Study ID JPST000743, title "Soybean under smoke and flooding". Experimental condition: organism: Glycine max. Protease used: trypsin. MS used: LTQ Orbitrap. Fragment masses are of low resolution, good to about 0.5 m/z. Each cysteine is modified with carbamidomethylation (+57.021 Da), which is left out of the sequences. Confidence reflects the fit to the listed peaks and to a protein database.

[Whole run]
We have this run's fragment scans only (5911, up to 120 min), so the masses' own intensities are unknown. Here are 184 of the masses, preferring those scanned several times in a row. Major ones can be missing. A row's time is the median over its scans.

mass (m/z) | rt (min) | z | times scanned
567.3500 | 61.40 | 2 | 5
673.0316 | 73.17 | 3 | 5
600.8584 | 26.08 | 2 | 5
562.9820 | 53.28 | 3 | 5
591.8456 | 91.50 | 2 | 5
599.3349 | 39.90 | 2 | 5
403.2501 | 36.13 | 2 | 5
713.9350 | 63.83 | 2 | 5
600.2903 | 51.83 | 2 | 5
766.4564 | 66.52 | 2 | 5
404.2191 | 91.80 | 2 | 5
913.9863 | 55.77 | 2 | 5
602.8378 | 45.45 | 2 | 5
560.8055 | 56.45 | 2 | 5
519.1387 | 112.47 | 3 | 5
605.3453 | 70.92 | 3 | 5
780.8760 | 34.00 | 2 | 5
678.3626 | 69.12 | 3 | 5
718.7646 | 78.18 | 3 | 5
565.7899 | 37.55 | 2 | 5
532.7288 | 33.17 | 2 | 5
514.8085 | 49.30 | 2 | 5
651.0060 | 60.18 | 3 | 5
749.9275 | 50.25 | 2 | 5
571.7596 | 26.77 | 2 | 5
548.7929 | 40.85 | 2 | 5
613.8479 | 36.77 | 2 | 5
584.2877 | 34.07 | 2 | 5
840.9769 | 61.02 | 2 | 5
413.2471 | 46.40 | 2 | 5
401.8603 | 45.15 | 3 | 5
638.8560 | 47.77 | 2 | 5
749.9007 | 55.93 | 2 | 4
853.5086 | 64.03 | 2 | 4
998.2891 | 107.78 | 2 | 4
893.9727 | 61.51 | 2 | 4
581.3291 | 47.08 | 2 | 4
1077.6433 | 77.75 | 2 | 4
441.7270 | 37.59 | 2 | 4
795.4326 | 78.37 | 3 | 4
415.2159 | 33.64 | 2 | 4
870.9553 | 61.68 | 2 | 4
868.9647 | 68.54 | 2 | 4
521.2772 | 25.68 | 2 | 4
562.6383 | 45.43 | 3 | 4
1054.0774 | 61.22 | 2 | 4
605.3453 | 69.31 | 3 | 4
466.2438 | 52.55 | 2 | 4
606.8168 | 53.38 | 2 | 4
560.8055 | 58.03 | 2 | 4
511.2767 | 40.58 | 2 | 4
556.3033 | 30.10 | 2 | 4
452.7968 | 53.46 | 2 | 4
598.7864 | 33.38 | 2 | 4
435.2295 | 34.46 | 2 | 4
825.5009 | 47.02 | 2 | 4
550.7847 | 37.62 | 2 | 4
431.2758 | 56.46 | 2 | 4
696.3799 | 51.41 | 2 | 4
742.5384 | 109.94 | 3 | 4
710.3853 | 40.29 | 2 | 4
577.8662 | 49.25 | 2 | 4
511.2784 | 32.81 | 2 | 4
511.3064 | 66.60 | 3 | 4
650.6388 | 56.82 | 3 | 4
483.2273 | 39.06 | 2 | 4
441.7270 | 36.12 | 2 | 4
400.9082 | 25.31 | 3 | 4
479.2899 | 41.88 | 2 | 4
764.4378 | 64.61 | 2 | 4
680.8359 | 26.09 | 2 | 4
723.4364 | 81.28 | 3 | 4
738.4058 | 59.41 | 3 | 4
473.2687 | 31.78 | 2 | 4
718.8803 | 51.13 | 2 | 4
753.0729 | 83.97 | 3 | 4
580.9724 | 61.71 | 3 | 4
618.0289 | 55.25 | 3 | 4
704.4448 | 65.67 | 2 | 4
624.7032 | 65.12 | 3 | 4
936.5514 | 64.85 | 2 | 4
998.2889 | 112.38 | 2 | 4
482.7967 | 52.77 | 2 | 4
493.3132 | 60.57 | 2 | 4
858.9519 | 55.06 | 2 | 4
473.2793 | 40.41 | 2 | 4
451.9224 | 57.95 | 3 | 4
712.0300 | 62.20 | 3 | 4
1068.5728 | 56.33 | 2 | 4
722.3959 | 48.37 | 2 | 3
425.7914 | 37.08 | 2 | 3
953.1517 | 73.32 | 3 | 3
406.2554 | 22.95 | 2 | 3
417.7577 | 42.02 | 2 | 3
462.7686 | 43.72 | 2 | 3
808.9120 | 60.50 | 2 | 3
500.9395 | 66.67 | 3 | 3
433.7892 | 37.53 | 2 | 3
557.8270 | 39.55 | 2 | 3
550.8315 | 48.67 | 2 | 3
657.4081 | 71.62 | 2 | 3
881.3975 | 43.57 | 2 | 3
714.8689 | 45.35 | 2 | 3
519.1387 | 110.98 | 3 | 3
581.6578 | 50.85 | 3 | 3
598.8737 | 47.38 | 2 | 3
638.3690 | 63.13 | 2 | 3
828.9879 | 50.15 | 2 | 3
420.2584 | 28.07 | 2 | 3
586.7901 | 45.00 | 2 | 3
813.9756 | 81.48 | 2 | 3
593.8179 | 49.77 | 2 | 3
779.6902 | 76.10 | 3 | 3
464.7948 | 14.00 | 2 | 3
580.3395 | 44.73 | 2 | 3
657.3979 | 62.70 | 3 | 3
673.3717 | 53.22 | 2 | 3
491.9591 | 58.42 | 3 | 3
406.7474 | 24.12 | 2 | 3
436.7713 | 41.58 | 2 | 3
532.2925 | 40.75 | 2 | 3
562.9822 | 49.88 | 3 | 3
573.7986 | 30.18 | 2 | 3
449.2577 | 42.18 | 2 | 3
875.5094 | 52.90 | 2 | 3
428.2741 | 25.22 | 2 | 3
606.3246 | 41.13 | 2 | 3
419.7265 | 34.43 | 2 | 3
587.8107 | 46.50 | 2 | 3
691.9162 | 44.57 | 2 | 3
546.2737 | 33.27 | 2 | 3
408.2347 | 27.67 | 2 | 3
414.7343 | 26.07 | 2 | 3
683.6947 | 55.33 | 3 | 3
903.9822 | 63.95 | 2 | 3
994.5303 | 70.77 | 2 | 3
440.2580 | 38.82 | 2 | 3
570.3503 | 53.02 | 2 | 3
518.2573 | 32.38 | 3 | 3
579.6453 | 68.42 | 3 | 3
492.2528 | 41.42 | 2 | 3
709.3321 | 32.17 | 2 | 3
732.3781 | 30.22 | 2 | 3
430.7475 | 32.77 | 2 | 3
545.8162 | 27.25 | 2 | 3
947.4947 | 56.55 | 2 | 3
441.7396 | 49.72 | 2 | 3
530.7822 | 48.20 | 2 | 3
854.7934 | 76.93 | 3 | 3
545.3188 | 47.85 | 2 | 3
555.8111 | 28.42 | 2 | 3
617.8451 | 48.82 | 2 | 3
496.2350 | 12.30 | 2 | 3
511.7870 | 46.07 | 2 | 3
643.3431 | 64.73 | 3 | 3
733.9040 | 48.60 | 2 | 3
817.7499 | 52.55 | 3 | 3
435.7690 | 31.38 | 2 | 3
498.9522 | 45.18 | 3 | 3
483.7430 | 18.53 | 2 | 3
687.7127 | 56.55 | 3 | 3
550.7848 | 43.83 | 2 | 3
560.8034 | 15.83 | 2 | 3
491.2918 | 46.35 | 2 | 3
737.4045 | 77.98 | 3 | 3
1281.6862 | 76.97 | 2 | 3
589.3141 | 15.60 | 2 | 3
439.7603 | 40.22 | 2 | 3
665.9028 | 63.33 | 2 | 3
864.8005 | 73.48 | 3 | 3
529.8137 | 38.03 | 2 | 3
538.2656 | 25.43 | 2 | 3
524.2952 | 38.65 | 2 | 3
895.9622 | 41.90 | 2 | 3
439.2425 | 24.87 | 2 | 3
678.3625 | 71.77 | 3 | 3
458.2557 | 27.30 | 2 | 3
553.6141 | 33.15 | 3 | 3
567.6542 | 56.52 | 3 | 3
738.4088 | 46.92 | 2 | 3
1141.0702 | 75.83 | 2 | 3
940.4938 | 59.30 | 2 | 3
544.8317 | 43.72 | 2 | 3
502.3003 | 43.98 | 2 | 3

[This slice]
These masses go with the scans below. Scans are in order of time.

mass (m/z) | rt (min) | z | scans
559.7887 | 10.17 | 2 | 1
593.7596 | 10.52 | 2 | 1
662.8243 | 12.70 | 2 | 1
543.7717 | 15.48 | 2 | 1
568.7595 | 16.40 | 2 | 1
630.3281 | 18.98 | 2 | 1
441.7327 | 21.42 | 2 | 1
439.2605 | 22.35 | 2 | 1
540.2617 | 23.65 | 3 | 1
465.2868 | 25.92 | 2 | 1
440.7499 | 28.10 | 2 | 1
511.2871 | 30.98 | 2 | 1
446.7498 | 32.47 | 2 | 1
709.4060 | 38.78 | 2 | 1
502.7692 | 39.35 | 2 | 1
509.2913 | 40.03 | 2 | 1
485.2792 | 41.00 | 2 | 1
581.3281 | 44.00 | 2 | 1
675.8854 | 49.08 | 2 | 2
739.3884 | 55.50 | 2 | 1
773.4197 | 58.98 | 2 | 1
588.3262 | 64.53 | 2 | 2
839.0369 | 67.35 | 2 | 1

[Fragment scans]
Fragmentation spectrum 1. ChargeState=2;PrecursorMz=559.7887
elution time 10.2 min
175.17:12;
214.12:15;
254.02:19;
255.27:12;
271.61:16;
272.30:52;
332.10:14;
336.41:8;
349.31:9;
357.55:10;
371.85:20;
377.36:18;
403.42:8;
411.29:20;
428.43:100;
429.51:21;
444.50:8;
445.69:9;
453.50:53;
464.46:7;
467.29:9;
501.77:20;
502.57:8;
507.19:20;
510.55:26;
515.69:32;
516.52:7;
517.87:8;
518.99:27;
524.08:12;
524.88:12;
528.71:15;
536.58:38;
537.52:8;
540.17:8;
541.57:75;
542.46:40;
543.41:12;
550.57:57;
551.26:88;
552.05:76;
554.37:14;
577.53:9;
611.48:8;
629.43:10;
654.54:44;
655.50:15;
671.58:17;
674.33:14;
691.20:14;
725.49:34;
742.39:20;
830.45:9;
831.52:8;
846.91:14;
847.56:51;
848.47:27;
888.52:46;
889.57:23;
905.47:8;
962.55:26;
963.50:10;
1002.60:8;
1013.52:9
Fragment assignments:
y1 +R 175.17
y2 +P 272.30
y3 +R 428.43
y5 +NE 671.58
y5++ 336.41
y6 +A 742.39
y6++ 371.85
y7 +Y 905.47
y7++ 453.50
y8++ +N 510.55
b2 +VN 214.12
b3 +Y 377.36
b7 847.56
y2-NH3 255.27
y3-NH3 411.29
y7-H2O++ 444.50
y8-NH3 1002.60
b6-NH3 674.33
b7-NH3 830.45
a3 349.31
p-H2O++ 551.26
y3 13C 429.51
b7 13C 848.47
Peptide call: VNYANERPR [very high]

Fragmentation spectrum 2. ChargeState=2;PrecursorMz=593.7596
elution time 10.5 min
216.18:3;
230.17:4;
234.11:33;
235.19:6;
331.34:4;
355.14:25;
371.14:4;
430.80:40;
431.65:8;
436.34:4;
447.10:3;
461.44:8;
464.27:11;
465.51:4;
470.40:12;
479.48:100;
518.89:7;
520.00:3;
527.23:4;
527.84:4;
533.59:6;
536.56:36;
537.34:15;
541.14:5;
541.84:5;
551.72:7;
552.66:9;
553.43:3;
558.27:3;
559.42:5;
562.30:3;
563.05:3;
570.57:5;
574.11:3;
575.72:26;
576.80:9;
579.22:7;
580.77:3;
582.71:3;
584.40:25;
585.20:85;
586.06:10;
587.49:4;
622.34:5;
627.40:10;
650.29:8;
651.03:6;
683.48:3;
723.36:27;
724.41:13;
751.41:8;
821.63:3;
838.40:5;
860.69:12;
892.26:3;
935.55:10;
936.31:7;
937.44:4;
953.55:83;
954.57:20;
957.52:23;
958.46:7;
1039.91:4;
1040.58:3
Fragment assignments:
y2 +SK 234.11
y5 +TSD 537.34
y6 +W 723.36
y7++ +H 430.80
y8 +P 957.52
y8++ 479.48
y9++ +N 536.56
b2 +DN 230.17
b4 +PH 464.27
b5 +W 650.29
b6 +T 751.41
b7 +S 838.40
b8 +D 953.55
b9 +S 1040.58
y2-H2O 216.18
y8-H2O++ 470.40
b8-H2O 935.55
a5 622.34
p-H2O++ 585.20
y6 13C 724.41
b8 13C 954.57
y8 13C 958.46
Peptide call: DNPHWTSDSK [very high]

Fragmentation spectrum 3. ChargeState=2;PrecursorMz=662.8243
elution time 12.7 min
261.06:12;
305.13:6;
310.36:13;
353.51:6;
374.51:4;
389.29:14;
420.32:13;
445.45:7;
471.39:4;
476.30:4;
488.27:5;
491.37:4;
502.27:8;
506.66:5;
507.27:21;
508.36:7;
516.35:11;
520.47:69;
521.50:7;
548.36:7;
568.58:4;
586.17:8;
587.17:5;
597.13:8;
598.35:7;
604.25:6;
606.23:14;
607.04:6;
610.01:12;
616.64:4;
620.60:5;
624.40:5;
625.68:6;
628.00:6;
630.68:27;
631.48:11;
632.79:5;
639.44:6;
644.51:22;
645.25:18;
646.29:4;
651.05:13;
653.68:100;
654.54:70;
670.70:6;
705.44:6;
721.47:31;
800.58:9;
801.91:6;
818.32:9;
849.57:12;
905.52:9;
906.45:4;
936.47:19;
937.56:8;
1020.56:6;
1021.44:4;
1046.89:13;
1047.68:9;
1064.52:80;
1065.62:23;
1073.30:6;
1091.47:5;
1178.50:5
Fragment assignments:
y3 +ASK 305.13
y4 +D 420.32
y5 +S 507.27
y7 +TL 721.47
y8 +Q 849.57
y9 +S 936.47
y10 +Q 1064.52
y11++ +M[Oxidation] 606.23
b2 +IM[Oxidation] 261.06
b3 +Q 389.29
b4 +S 476.30
b5 +Q 604.25
b6 +T 705.44
b7 +L 818.32
b8 +S 905.52
b9 +D 1020.56
b10 +A 1091.47
b11 +S 1178.50
b5-H2O 586.17
b7-H2O 800.58
p-H2O++ 653.68
y5 13C 508.36
b8 13C 906.45
y9 13C 937.56
b9 13C 1021.44
y10 13C 1065.62
Peptide call: IM[Oxidation]QSQTLSDASK [very high]

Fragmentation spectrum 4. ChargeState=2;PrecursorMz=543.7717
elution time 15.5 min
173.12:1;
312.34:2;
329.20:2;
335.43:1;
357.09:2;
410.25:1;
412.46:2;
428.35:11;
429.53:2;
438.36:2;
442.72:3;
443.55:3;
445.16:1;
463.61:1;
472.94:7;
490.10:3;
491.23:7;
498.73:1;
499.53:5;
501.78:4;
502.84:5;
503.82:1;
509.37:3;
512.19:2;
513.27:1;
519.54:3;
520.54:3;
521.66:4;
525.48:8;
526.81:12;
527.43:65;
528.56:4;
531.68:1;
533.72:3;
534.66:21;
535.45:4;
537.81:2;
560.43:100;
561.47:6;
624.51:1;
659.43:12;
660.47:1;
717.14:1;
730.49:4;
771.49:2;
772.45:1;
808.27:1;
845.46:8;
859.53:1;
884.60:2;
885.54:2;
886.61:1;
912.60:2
Fragment assignments:
y4 560.43
y5 +V 659.43
y6 +A 730.49
y7 +D 845.46
y8++ +V 472.94
b5 428.35
b6 +V 527.43
b6-H2O 509.37
a4 329.20
a9 884.60
p-H2O++ 534.66
b5 13C 429.53
b6 13C 528.56
y4 13C 561.47
y5 13C 660.47
Peptide call: AAVDAVPQCR [very high]

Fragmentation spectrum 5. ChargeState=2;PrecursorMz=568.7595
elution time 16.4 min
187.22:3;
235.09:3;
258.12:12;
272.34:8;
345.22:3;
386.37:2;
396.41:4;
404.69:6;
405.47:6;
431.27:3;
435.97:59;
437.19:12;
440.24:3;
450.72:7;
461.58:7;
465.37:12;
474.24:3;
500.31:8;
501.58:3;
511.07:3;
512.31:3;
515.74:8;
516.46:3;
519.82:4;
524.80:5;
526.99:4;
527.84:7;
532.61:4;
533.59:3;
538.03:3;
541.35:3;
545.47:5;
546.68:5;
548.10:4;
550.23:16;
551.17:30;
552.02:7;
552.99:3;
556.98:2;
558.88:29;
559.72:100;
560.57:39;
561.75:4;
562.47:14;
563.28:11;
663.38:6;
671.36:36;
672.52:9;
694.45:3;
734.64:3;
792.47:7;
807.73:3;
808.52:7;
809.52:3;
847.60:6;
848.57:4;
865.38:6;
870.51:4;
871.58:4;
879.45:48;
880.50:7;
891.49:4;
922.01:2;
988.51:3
Fragment assignments:
y2 +PR 272.34
y3 +N 386.37
y4 +N 500.31
y5 +Y 663.38
y6 +E 792.47
y7 +S 879.45
y7++ 440.24
b2 +AW 258.12
b3 +S 345.22
b4 +E 474.24
b7 +YNN 865.38
p-H2O++ 559.72
y7 13C 880.50
Peptide call: AWSEYNNPR [very high]

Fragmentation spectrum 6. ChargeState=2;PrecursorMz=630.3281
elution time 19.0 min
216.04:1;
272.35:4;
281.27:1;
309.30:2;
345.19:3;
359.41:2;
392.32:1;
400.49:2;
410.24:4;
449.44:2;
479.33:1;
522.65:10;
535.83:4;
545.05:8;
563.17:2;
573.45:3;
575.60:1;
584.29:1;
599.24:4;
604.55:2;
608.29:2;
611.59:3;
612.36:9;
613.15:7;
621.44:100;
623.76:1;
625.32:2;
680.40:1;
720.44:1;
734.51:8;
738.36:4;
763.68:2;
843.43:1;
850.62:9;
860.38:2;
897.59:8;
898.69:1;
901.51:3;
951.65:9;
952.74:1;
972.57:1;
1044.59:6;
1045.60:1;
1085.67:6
Fragment assignments:
y3 +AIR 359.41
y4 +Y 522.65
y7 +SQI 850.62
y8 +T 951.65
y9++ +H 545.05
y10++ +G 573.45
b5 410.24
b8 +SQI 738.36
b9 +Y 901.51
b10 +A 972.57
b11 +I 1085.67
b5-H2O 392.32
b6-H2O 479.33
b7-NH3 608.29
b8-H2O 720.44
p-H2O++ 621.44
y8 13C 952.74
Peptide call: GGGHTSQIYAIR [very high]

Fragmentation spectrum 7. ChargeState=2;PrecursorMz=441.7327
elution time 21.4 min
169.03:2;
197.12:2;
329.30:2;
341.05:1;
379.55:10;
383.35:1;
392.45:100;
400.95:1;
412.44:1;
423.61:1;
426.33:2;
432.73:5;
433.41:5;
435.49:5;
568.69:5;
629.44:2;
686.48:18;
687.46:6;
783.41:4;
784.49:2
Fragment assignments:
y3 +GPR 329.30
y5 +WN 629.44
y6 +G 686.48
y7 +P 783.41
y7++ 392.45
b2 +VP 197.12
y4-NH3 426.33
a2 169.03
p-H2O++ 432.73
y6 13C 687.46
y7 13C 784.49
Peptide call: VPGWNGPR [very high]

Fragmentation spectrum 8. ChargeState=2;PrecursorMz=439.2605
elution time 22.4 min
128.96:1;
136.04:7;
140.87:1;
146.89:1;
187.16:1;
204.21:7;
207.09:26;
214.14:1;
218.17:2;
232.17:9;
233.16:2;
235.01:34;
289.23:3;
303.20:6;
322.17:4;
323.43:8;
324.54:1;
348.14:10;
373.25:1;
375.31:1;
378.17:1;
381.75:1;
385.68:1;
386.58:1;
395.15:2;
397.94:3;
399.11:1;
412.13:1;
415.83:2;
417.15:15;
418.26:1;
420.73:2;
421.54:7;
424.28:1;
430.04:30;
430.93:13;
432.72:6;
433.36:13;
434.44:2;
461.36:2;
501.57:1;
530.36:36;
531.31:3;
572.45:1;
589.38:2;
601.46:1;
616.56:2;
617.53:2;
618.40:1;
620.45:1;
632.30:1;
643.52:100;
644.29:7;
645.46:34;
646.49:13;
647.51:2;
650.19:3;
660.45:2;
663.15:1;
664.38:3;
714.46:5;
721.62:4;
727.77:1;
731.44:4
Fragment assignments:
y2 +AK 218.17
y3 +A 289.23
y4 +Q 417.15
y5 +I 530.36
y6 +I 643.52
y6++ 322.17
b2 +YA 235.01
b3 +I 348.14
b4 +I 461.36
b6 +QA 660.45
b7 +A 731.44
a2 207.09
a4 433.36
p-H2O++ 430.04
y4 13C 418.26
y5 13C 531.31
Peptide call: YAIIQAAK [very high]

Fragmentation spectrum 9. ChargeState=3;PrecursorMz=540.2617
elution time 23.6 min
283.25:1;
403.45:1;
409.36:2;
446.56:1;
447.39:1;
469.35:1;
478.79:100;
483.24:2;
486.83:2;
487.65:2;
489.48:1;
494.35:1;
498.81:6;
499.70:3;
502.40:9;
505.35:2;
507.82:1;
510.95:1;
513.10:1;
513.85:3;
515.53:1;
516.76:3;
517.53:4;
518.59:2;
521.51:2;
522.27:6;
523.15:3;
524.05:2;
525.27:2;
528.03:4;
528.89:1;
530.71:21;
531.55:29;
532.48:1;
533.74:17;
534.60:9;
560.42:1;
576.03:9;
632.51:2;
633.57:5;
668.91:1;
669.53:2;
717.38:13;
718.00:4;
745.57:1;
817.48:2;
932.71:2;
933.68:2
Fragment assignments:
y11++ 576.03
y12++ +D 633.57
y14+++ +PA 478.79
y15+++ +A 502.40
y16+++ +G 521.51
b10++ 486.83
y14++ or y8-NH3 717.38
Peptide call: GGAPADYRPSFGGPGGR [high]

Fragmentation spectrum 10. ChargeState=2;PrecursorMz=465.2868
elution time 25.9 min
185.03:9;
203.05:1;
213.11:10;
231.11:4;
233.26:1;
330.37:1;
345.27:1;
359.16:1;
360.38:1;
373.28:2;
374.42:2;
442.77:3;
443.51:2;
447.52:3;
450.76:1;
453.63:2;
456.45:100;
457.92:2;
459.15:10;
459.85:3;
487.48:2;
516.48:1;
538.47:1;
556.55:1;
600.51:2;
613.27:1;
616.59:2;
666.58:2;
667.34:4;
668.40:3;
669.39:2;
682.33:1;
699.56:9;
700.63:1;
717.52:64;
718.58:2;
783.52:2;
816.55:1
Fragment assignments:
y4 374.42
y6 +EI 616.59
y7 +T 717.52
b2 +LV 213.11
b8 783.52
y7-H2O 699.56
a2 185.03
p-H2O++ 456.45
y7-H2O 13C 700.63
y7 13C 718.58
Peptide call: LVTEIGAVK [very high]

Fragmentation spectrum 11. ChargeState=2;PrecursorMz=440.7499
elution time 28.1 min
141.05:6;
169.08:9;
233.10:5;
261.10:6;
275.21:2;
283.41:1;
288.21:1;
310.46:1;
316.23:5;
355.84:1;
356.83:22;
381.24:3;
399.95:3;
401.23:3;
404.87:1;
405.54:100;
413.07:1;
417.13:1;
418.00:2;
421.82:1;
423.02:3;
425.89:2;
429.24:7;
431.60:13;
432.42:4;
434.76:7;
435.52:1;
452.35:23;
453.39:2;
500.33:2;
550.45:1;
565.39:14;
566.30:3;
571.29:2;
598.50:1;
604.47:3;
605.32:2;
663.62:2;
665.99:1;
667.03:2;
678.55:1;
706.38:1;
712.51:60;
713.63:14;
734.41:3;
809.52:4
Fragment assignments:
y3 +AYK 381.24
y4 +A 452.35
y5 +I 565.39
y6 +F 712.51
y6++ 356.83
y7 +P 809.52
y7++ 405.54
b2 +AP 169.08
b3 +F 316.23
b4 +I 429.24
b5 +A 500.33
b6 +A 571.29
b7 +Y 734.41
a2 141.05
a4 401.23
p-H2O++ 431.60
y4 13C 453.39
y5 13C 566.30
y6 13C 713.63
Peptide call: APFIAAYK [very high]

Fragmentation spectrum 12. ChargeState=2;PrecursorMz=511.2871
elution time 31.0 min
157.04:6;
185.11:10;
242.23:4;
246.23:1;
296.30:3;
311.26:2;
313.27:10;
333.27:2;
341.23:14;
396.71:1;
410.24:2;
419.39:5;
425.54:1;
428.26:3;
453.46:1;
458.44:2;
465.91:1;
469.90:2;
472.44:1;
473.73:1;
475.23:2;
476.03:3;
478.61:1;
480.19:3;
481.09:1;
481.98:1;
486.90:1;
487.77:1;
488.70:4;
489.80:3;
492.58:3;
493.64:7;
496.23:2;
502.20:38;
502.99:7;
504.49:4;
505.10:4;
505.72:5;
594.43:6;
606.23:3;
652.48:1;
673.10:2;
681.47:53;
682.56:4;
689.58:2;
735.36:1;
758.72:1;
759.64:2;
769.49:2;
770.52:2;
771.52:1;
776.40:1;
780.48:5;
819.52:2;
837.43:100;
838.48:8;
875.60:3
Fragment assignments:
y4 480.19
y5 +N 594.43
y6 +S 681.47
y7 +V 780.48
y8 +G 837.43
y8++ 419.39
y9++ +I 476.03
b2 +AI 185.11
b3 +G 242.23
b4 +V 341.23
b5 +S 428.26
b9 875.60
y8-H2O 819.52
a2 157.04
a4 313.27
p-H2O++ 502.20
y4 13C 481.09
y6 13C 682.56
y8 13C 838.48
Peptide call: AIGVSNFSVK [very high]

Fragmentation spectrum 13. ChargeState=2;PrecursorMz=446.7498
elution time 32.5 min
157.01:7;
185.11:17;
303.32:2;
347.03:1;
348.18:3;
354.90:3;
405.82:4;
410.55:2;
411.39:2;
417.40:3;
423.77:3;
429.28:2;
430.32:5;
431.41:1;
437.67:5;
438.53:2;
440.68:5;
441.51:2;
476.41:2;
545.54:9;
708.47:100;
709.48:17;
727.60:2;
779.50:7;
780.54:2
Fragment assignments: nothing assigned
Peptide call: unknown

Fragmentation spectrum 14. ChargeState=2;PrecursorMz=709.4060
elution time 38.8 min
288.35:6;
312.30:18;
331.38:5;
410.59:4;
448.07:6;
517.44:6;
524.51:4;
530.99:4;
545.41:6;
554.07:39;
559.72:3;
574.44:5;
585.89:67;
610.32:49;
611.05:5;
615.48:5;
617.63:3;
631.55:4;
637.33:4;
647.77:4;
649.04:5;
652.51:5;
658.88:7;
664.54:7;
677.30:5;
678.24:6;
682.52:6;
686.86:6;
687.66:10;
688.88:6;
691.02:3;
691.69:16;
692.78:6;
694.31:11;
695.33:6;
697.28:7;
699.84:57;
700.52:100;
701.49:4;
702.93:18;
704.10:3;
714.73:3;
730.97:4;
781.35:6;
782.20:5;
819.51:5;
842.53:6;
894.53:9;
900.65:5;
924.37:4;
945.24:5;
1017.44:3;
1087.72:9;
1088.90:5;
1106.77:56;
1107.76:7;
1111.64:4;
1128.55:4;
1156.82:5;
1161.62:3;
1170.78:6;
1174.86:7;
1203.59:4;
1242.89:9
Fragment assignments:
y3 +SPK 331.38
y6 +TIH 682.52
y8 +LV 894.53
y10 +PD 1106.77
y10++ 554.07
y11++ +L 610.32
b3 +TPL 312.30
b5 +PD 524.51
b6 +L 637.33
b10 1087.72
b11 +S 1174.86
y6-H2O 664.54
b8-H2O 819.51
b11-H2O 1156.82
p-H2O++ 700.52
b10 13C 1088.90
y10 13C 1107.76
Peptide call: TPLPDLVTIHSPK [very high]

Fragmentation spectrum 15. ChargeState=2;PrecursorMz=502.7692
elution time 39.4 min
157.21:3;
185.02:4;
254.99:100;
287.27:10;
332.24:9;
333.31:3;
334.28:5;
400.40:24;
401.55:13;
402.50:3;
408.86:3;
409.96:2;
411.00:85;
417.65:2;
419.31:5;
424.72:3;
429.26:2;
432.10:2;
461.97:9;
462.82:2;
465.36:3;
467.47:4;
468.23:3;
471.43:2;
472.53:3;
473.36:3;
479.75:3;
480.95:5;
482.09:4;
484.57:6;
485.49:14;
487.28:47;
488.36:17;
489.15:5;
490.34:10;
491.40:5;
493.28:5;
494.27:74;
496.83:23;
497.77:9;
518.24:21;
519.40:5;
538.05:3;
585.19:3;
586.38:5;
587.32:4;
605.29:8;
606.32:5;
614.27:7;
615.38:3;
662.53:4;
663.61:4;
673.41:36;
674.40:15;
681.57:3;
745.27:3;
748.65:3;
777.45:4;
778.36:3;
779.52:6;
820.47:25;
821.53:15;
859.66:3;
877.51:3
Fragment assignments:
y4 400.40
y5 +S 487.28
y6 +W 673.41
y7 +F 820.47
y7++ 411.00
b3 +ALF 332.24
b4 +W 518.24
b5 +S 605.29
a4 490.34
y5 13C 488.36
b4 13C 519.40
y6 13C 674.40
y7 13C 821.53
Peptide call: ALFWSPAGR [very high]

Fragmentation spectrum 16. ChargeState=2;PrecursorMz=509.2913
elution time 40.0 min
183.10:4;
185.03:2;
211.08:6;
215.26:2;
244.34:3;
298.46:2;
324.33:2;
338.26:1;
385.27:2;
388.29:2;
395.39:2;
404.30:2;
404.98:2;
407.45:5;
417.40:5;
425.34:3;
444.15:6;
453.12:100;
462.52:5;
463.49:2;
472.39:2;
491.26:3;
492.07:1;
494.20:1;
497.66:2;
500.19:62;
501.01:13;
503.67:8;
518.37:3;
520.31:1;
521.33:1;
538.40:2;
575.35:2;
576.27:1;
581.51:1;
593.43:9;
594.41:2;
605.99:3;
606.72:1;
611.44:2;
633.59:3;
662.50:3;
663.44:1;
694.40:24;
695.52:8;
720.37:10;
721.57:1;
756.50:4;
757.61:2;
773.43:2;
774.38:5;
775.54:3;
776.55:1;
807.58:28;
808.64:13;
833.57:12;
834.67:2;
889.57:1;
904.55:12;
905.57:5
Fragment assignments:
y2 +PK 244.34
y5 +TWY 694.40
y6 +I 807.58
y6++ 404.30
y7 +P 904.55
y7++ 453.12
b2 +LP 211.08
b3 +I 324.33
b4 +T 425.34
b6 +WY 774.38
y4-H2O 575.35
b6-H2O 756.50
a2 183.10
y4 or b5-H2O 593.43
p-H2O++ 500.19
y5 13C 695.52
b6-H2O 13C 757.61
b6 13C 775.54
y6 13C 808.64
y7 13C 905.57
Peptide call: LPITWYPK [very high]

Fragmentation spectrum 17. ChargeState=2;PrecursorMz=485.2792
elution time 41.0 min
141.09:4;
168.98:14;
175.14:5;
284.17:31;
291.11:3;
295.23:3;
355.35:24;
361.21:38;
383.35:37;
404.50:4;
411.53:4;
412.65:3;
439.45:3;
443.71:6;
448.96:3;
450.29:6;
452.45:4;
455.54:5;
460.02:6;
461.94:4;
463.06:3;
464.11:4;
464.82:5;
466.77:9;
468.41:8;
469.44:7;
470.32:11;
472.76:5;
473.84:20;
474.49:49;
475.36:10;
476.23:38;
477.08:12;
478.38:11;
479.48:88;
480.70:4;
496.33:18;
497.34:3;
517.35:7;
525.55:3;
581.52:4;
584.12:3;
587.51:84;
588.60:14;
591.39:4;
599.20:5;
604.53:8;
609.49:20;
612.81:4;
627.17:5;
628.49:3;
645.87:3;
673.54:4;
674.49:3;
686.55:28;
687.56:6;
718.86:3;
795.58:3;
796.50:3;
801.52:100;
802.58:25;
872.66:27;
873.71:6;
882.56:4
Fragment assignments:
y1 +R 175.14
y2 +W 361.21
y3 +L 474.49
y4 +L 587.51
y5 +V 686.55
y6 +D 801.52
y7 +A 872.66
b2 +PA 168.98
b3 +D 284.17
b4 +V 383.35
b5 +L 496.33
b6 +L 609.49
b7 +W 795.58
b5-H2O 478.38
b6-H2O 591.39
a2 141.09
a4 355.35
p-H2O++ 476.23
y3 13C 475.36
b5 13C 497.34
y4 13C 588.60
y5 13C 687.56
y6 13C 802.58
y7 13C 873.71
Peptide call: PADVLLWR [high]

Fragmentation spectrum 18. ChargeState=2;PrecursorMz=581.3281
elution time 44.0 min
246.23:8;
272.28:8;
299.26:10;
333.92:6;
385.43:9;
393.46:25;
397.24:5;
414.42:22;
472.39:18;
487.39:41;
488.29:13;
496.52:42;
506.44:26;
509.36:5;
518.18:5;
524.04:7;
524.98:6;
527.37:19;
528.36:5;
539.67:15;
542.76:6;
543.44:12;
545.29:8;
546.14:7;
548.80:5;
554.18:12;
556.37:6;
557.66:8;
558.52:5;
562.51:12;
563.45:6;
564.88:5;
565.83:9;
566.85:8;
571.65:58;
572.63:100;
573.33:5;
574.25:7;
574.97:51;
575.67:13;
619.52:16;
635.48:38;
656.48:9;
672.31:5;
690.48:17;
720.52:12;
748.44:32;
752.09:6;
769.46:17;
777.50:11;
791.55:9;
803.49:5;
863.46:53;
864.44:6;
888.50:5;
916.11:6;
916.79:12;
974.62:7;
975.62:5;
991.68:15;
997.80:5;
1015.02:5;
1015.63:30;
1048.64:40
Fragment assignments:
y2 +VK 246.23
y3 +F 393.46
y4 +L 506.44
y5 +E 635.48
y6 +L 748.44
y7 +D 863.46
y8 +Q 991.68
y8++ 496.52
y9 +G 1048.64
b3 +IGQ 299.26
b4 +D 414.42
b5 +L 527.37
b6 +E 656.48
b7 +L 769.46
b9 +FV 1015.63
y8-NH3 974.62
b4-NH3 397.24
b5-H2O 509.36
p-H2O++ 572.63
b5 13C 528.36
y7 13C 864.44
y8-NH3 13C 975.62
Peptide call: IGQDLELFVK [very high]

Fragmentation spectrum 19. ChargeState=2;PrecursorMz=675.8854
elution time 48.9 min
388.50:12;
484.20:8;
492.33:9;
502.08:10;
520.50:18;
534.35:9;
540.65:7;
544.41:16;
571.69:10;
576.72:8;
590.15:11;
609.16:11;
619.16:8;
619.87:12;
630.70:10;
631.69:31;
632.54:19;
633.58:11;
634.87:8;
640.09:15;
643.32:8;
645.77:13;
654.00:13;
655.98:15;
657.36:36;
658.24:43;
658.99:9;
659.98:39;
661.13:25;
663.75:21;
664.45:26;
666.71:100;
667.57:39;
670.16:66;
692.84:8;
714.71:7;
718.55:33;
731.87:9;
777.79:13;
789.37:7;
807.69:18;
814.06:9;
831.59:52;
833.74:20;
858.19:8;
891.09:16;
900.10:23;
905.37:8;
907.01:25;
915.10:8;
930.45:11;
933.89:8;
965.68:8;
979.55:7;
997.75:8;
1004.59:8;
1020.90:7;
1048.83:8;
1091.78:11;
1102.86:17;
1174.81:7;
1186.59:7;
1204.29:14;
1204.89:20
Fragment assignments:
y5 544.41
y6 +S 631.69
y7 +S 718.55
y8 +I 831.59
y11 +ASL 1102.86
b5 520.50
b8 +ISS 807.69
b11 +NGL 1091.78
b12 +I 1204.89
a5 492.33
p-H2O++ 666.71
Peptide call: TFASLISSNGLIK [very high]

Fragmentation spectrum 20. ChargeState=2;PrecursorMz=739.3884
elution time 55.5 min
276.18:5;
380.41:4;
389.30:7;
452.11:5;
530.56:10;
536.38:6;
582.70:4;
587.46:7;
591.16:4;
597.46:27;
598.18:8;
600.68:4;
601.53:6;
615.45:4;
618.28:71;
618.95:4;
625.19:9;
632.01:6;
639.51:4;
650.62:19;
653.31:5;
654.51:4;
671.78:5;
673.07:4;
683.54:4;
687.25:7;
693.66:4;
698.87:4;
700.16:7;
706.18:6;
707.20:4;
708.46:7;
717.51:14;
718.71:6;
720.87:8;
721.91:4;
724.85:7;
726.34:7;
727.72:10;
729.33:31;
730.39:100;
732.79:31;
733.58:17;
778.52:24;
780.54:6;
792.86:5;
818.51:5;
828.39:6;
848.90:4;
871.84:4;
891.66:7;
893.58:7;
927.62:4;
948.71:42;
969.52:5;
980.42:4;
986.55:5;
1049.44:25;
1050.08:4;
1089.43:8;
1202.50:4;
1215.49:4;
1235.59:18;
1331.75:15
Fragment assignments:
y2 +EK 276.18
y3 +L 389.30
y4 +F 536.38
y5 +N 650.62
y6 +Q 778.52
y7 +L 891.66
y8 +G 948.71
y9 +T 1049.44
y10 +W 1235.59
y10++ 618.28
b4 530.56
b5 +G 587.46
b7 +LQ 828.39
b11 1331.75
p-H2O++ 730.39
Peptide call: LEWTGLQNFLEK [very high]

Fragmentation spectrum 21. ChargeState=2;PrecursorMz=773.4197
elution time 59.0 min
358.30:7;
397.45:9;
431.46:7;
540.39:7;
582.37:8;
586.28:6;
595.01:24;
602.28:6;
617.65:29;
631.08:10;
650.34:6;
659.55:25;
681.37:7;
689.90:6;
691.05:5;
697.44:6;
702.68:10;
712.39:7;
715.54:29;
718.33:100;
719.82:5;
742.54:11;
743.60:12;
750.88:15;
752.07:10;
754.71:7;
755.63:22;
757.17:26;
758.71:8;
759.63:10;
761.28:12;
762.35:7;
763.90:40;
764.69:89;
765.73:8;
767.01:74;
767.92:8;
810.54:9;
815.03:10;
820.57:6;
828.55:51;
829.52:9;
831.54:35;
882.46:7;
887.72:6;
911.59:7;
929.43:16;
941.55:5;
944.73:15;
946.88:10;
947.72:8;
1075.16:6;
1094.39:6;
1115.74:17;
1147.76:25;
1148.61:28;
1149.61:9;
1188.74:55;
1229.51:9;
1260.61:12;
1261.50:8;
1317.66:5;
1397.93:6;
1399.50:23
Fragment assignments:
y4 431.46
y5 +W 617.65
y6 +T 718.33
y7 +L 831.54
y8 +L 944.73
y10 +PF 1188.74
y10++ 595.01
y11 +E 1317.66
y11++ 659.55
b3 +LDE 358.30
b5 +PF 602.28
b6 +L 715.54
b7 +L 828.55
b8 +T 929.43
b9 +W 1115.74
b10 +N 1229.51
b6-H2O 697.44
b7-H2O 810.54
b8-H2O 911.59
p-H2O++ 764.69
b7 13C 829.52
Peptide call: LDEPFLLTWNGIK [very high]

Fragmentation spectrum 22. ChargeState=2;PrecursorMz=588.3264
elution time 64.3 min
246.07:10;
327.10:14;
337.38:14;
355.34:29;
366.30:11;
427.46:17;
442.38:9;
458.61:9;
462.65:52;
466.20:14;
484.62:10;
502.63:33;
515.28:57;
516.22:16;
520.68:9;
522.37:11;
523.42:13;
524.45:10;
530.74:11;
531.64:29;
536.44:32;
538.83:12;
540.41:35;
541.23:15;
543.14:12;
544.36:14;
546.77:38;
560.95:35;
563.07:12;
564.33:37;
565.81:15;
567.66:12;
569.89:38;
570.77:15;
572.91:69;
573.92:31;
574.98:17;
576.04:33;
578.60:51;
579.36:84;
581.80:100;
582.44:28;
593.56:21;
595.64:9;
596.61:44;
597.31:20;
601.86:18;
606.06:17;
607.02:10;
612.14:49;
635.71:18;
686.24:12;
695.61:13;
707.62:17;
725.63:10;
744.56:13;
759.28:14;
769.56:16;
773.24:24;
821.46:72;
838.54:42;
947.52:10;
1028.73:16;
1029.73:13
Fragment assignments:
y6 821.46
b4 355.34
b7 +WDL 769.56
p-H2O++ 579.36
Peptide call: GPSIWDLFIK [low]

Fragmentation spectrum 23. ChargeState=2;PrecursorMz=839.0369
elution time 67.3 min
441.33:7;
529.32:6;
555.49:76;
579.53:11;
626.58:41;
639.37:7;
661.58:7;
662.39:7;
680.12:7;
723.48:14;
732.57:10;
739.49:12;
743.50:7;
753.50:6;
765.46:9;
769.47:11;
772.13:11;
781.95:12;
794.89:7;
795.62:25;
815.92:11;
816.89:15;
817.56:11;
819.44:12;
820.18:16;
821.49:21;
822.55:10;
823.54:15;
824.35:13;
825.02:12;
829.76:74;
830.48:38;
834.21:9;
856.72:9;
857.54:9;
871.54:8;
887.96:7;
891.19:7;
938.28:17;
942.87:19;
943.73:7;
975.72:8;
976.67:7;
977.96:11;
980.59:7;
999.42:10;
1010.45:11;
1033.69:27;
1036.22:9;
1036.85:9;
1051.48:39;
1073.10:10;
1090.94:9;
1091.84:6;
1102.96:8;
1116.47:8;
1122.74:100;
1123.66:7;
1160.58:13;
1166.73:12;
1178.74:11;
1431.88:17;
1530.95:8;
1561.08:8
Fragment assignments:
y5 555.49
y6 +A 626.58
y7 +L 739.49
y10 +GLT 1010.45
b11 1051.48
b12 +A 1122.74
b15 +PLV 1431.88
b16 +V 1530.95
y4-NH3 441.33
y8-NH3 823.54
b6-NH3 579.53
b9-H2O 819.44
b11-H2O 1033.69
a7 639.37
p-H2O++ 829.76
b12 13C 1123.66
Peptide call: IANLALAGLTLAPLVVK [high]

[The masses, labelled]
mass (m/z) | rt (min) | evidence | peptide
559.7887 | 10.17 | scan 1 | VNYANERPR
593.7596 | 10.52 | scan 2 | DNPHWTSDSK
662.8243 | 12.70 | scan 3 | IM[Oxidation]QSQTLSDASK
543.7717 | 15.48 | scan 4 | AAVDAVPQCR
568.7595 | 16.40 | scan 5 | AWSEYNNPR
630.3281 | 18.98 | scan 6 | GGGHTSQIYAIR
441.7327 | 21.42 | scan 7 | VPGWNGPR
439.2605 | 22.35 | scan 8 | YAIIQAAK
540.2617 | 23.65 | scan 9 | GGAPADYRPSFGGPGGR
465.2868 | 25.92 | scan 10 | LVTEIGAVK
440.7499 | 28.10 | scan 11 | APFIAAYK
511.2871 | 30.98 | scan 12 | AIGVSNFSVK
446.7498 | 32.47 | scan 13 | not assigned
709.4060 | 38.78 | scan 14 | TPLPDLVTIHSPK
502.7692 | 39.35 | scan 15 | ALFWSPAGR
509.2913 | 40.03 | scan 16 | LPITWYPK
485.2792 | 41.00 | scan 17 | PADVLLWR
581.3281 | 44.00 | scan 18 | IGQDLELFVK
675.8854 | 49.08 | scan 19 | TFASLISSNGLIK
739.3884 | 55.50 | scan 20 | LEWTGLQNFLEK
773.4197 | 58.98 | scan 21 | LDEPFLLTWNGIK
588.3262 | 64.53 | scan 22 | GPSIWDLFIK (only a guess)
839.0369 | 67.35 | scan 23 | IANLALAGLTLAPLVVK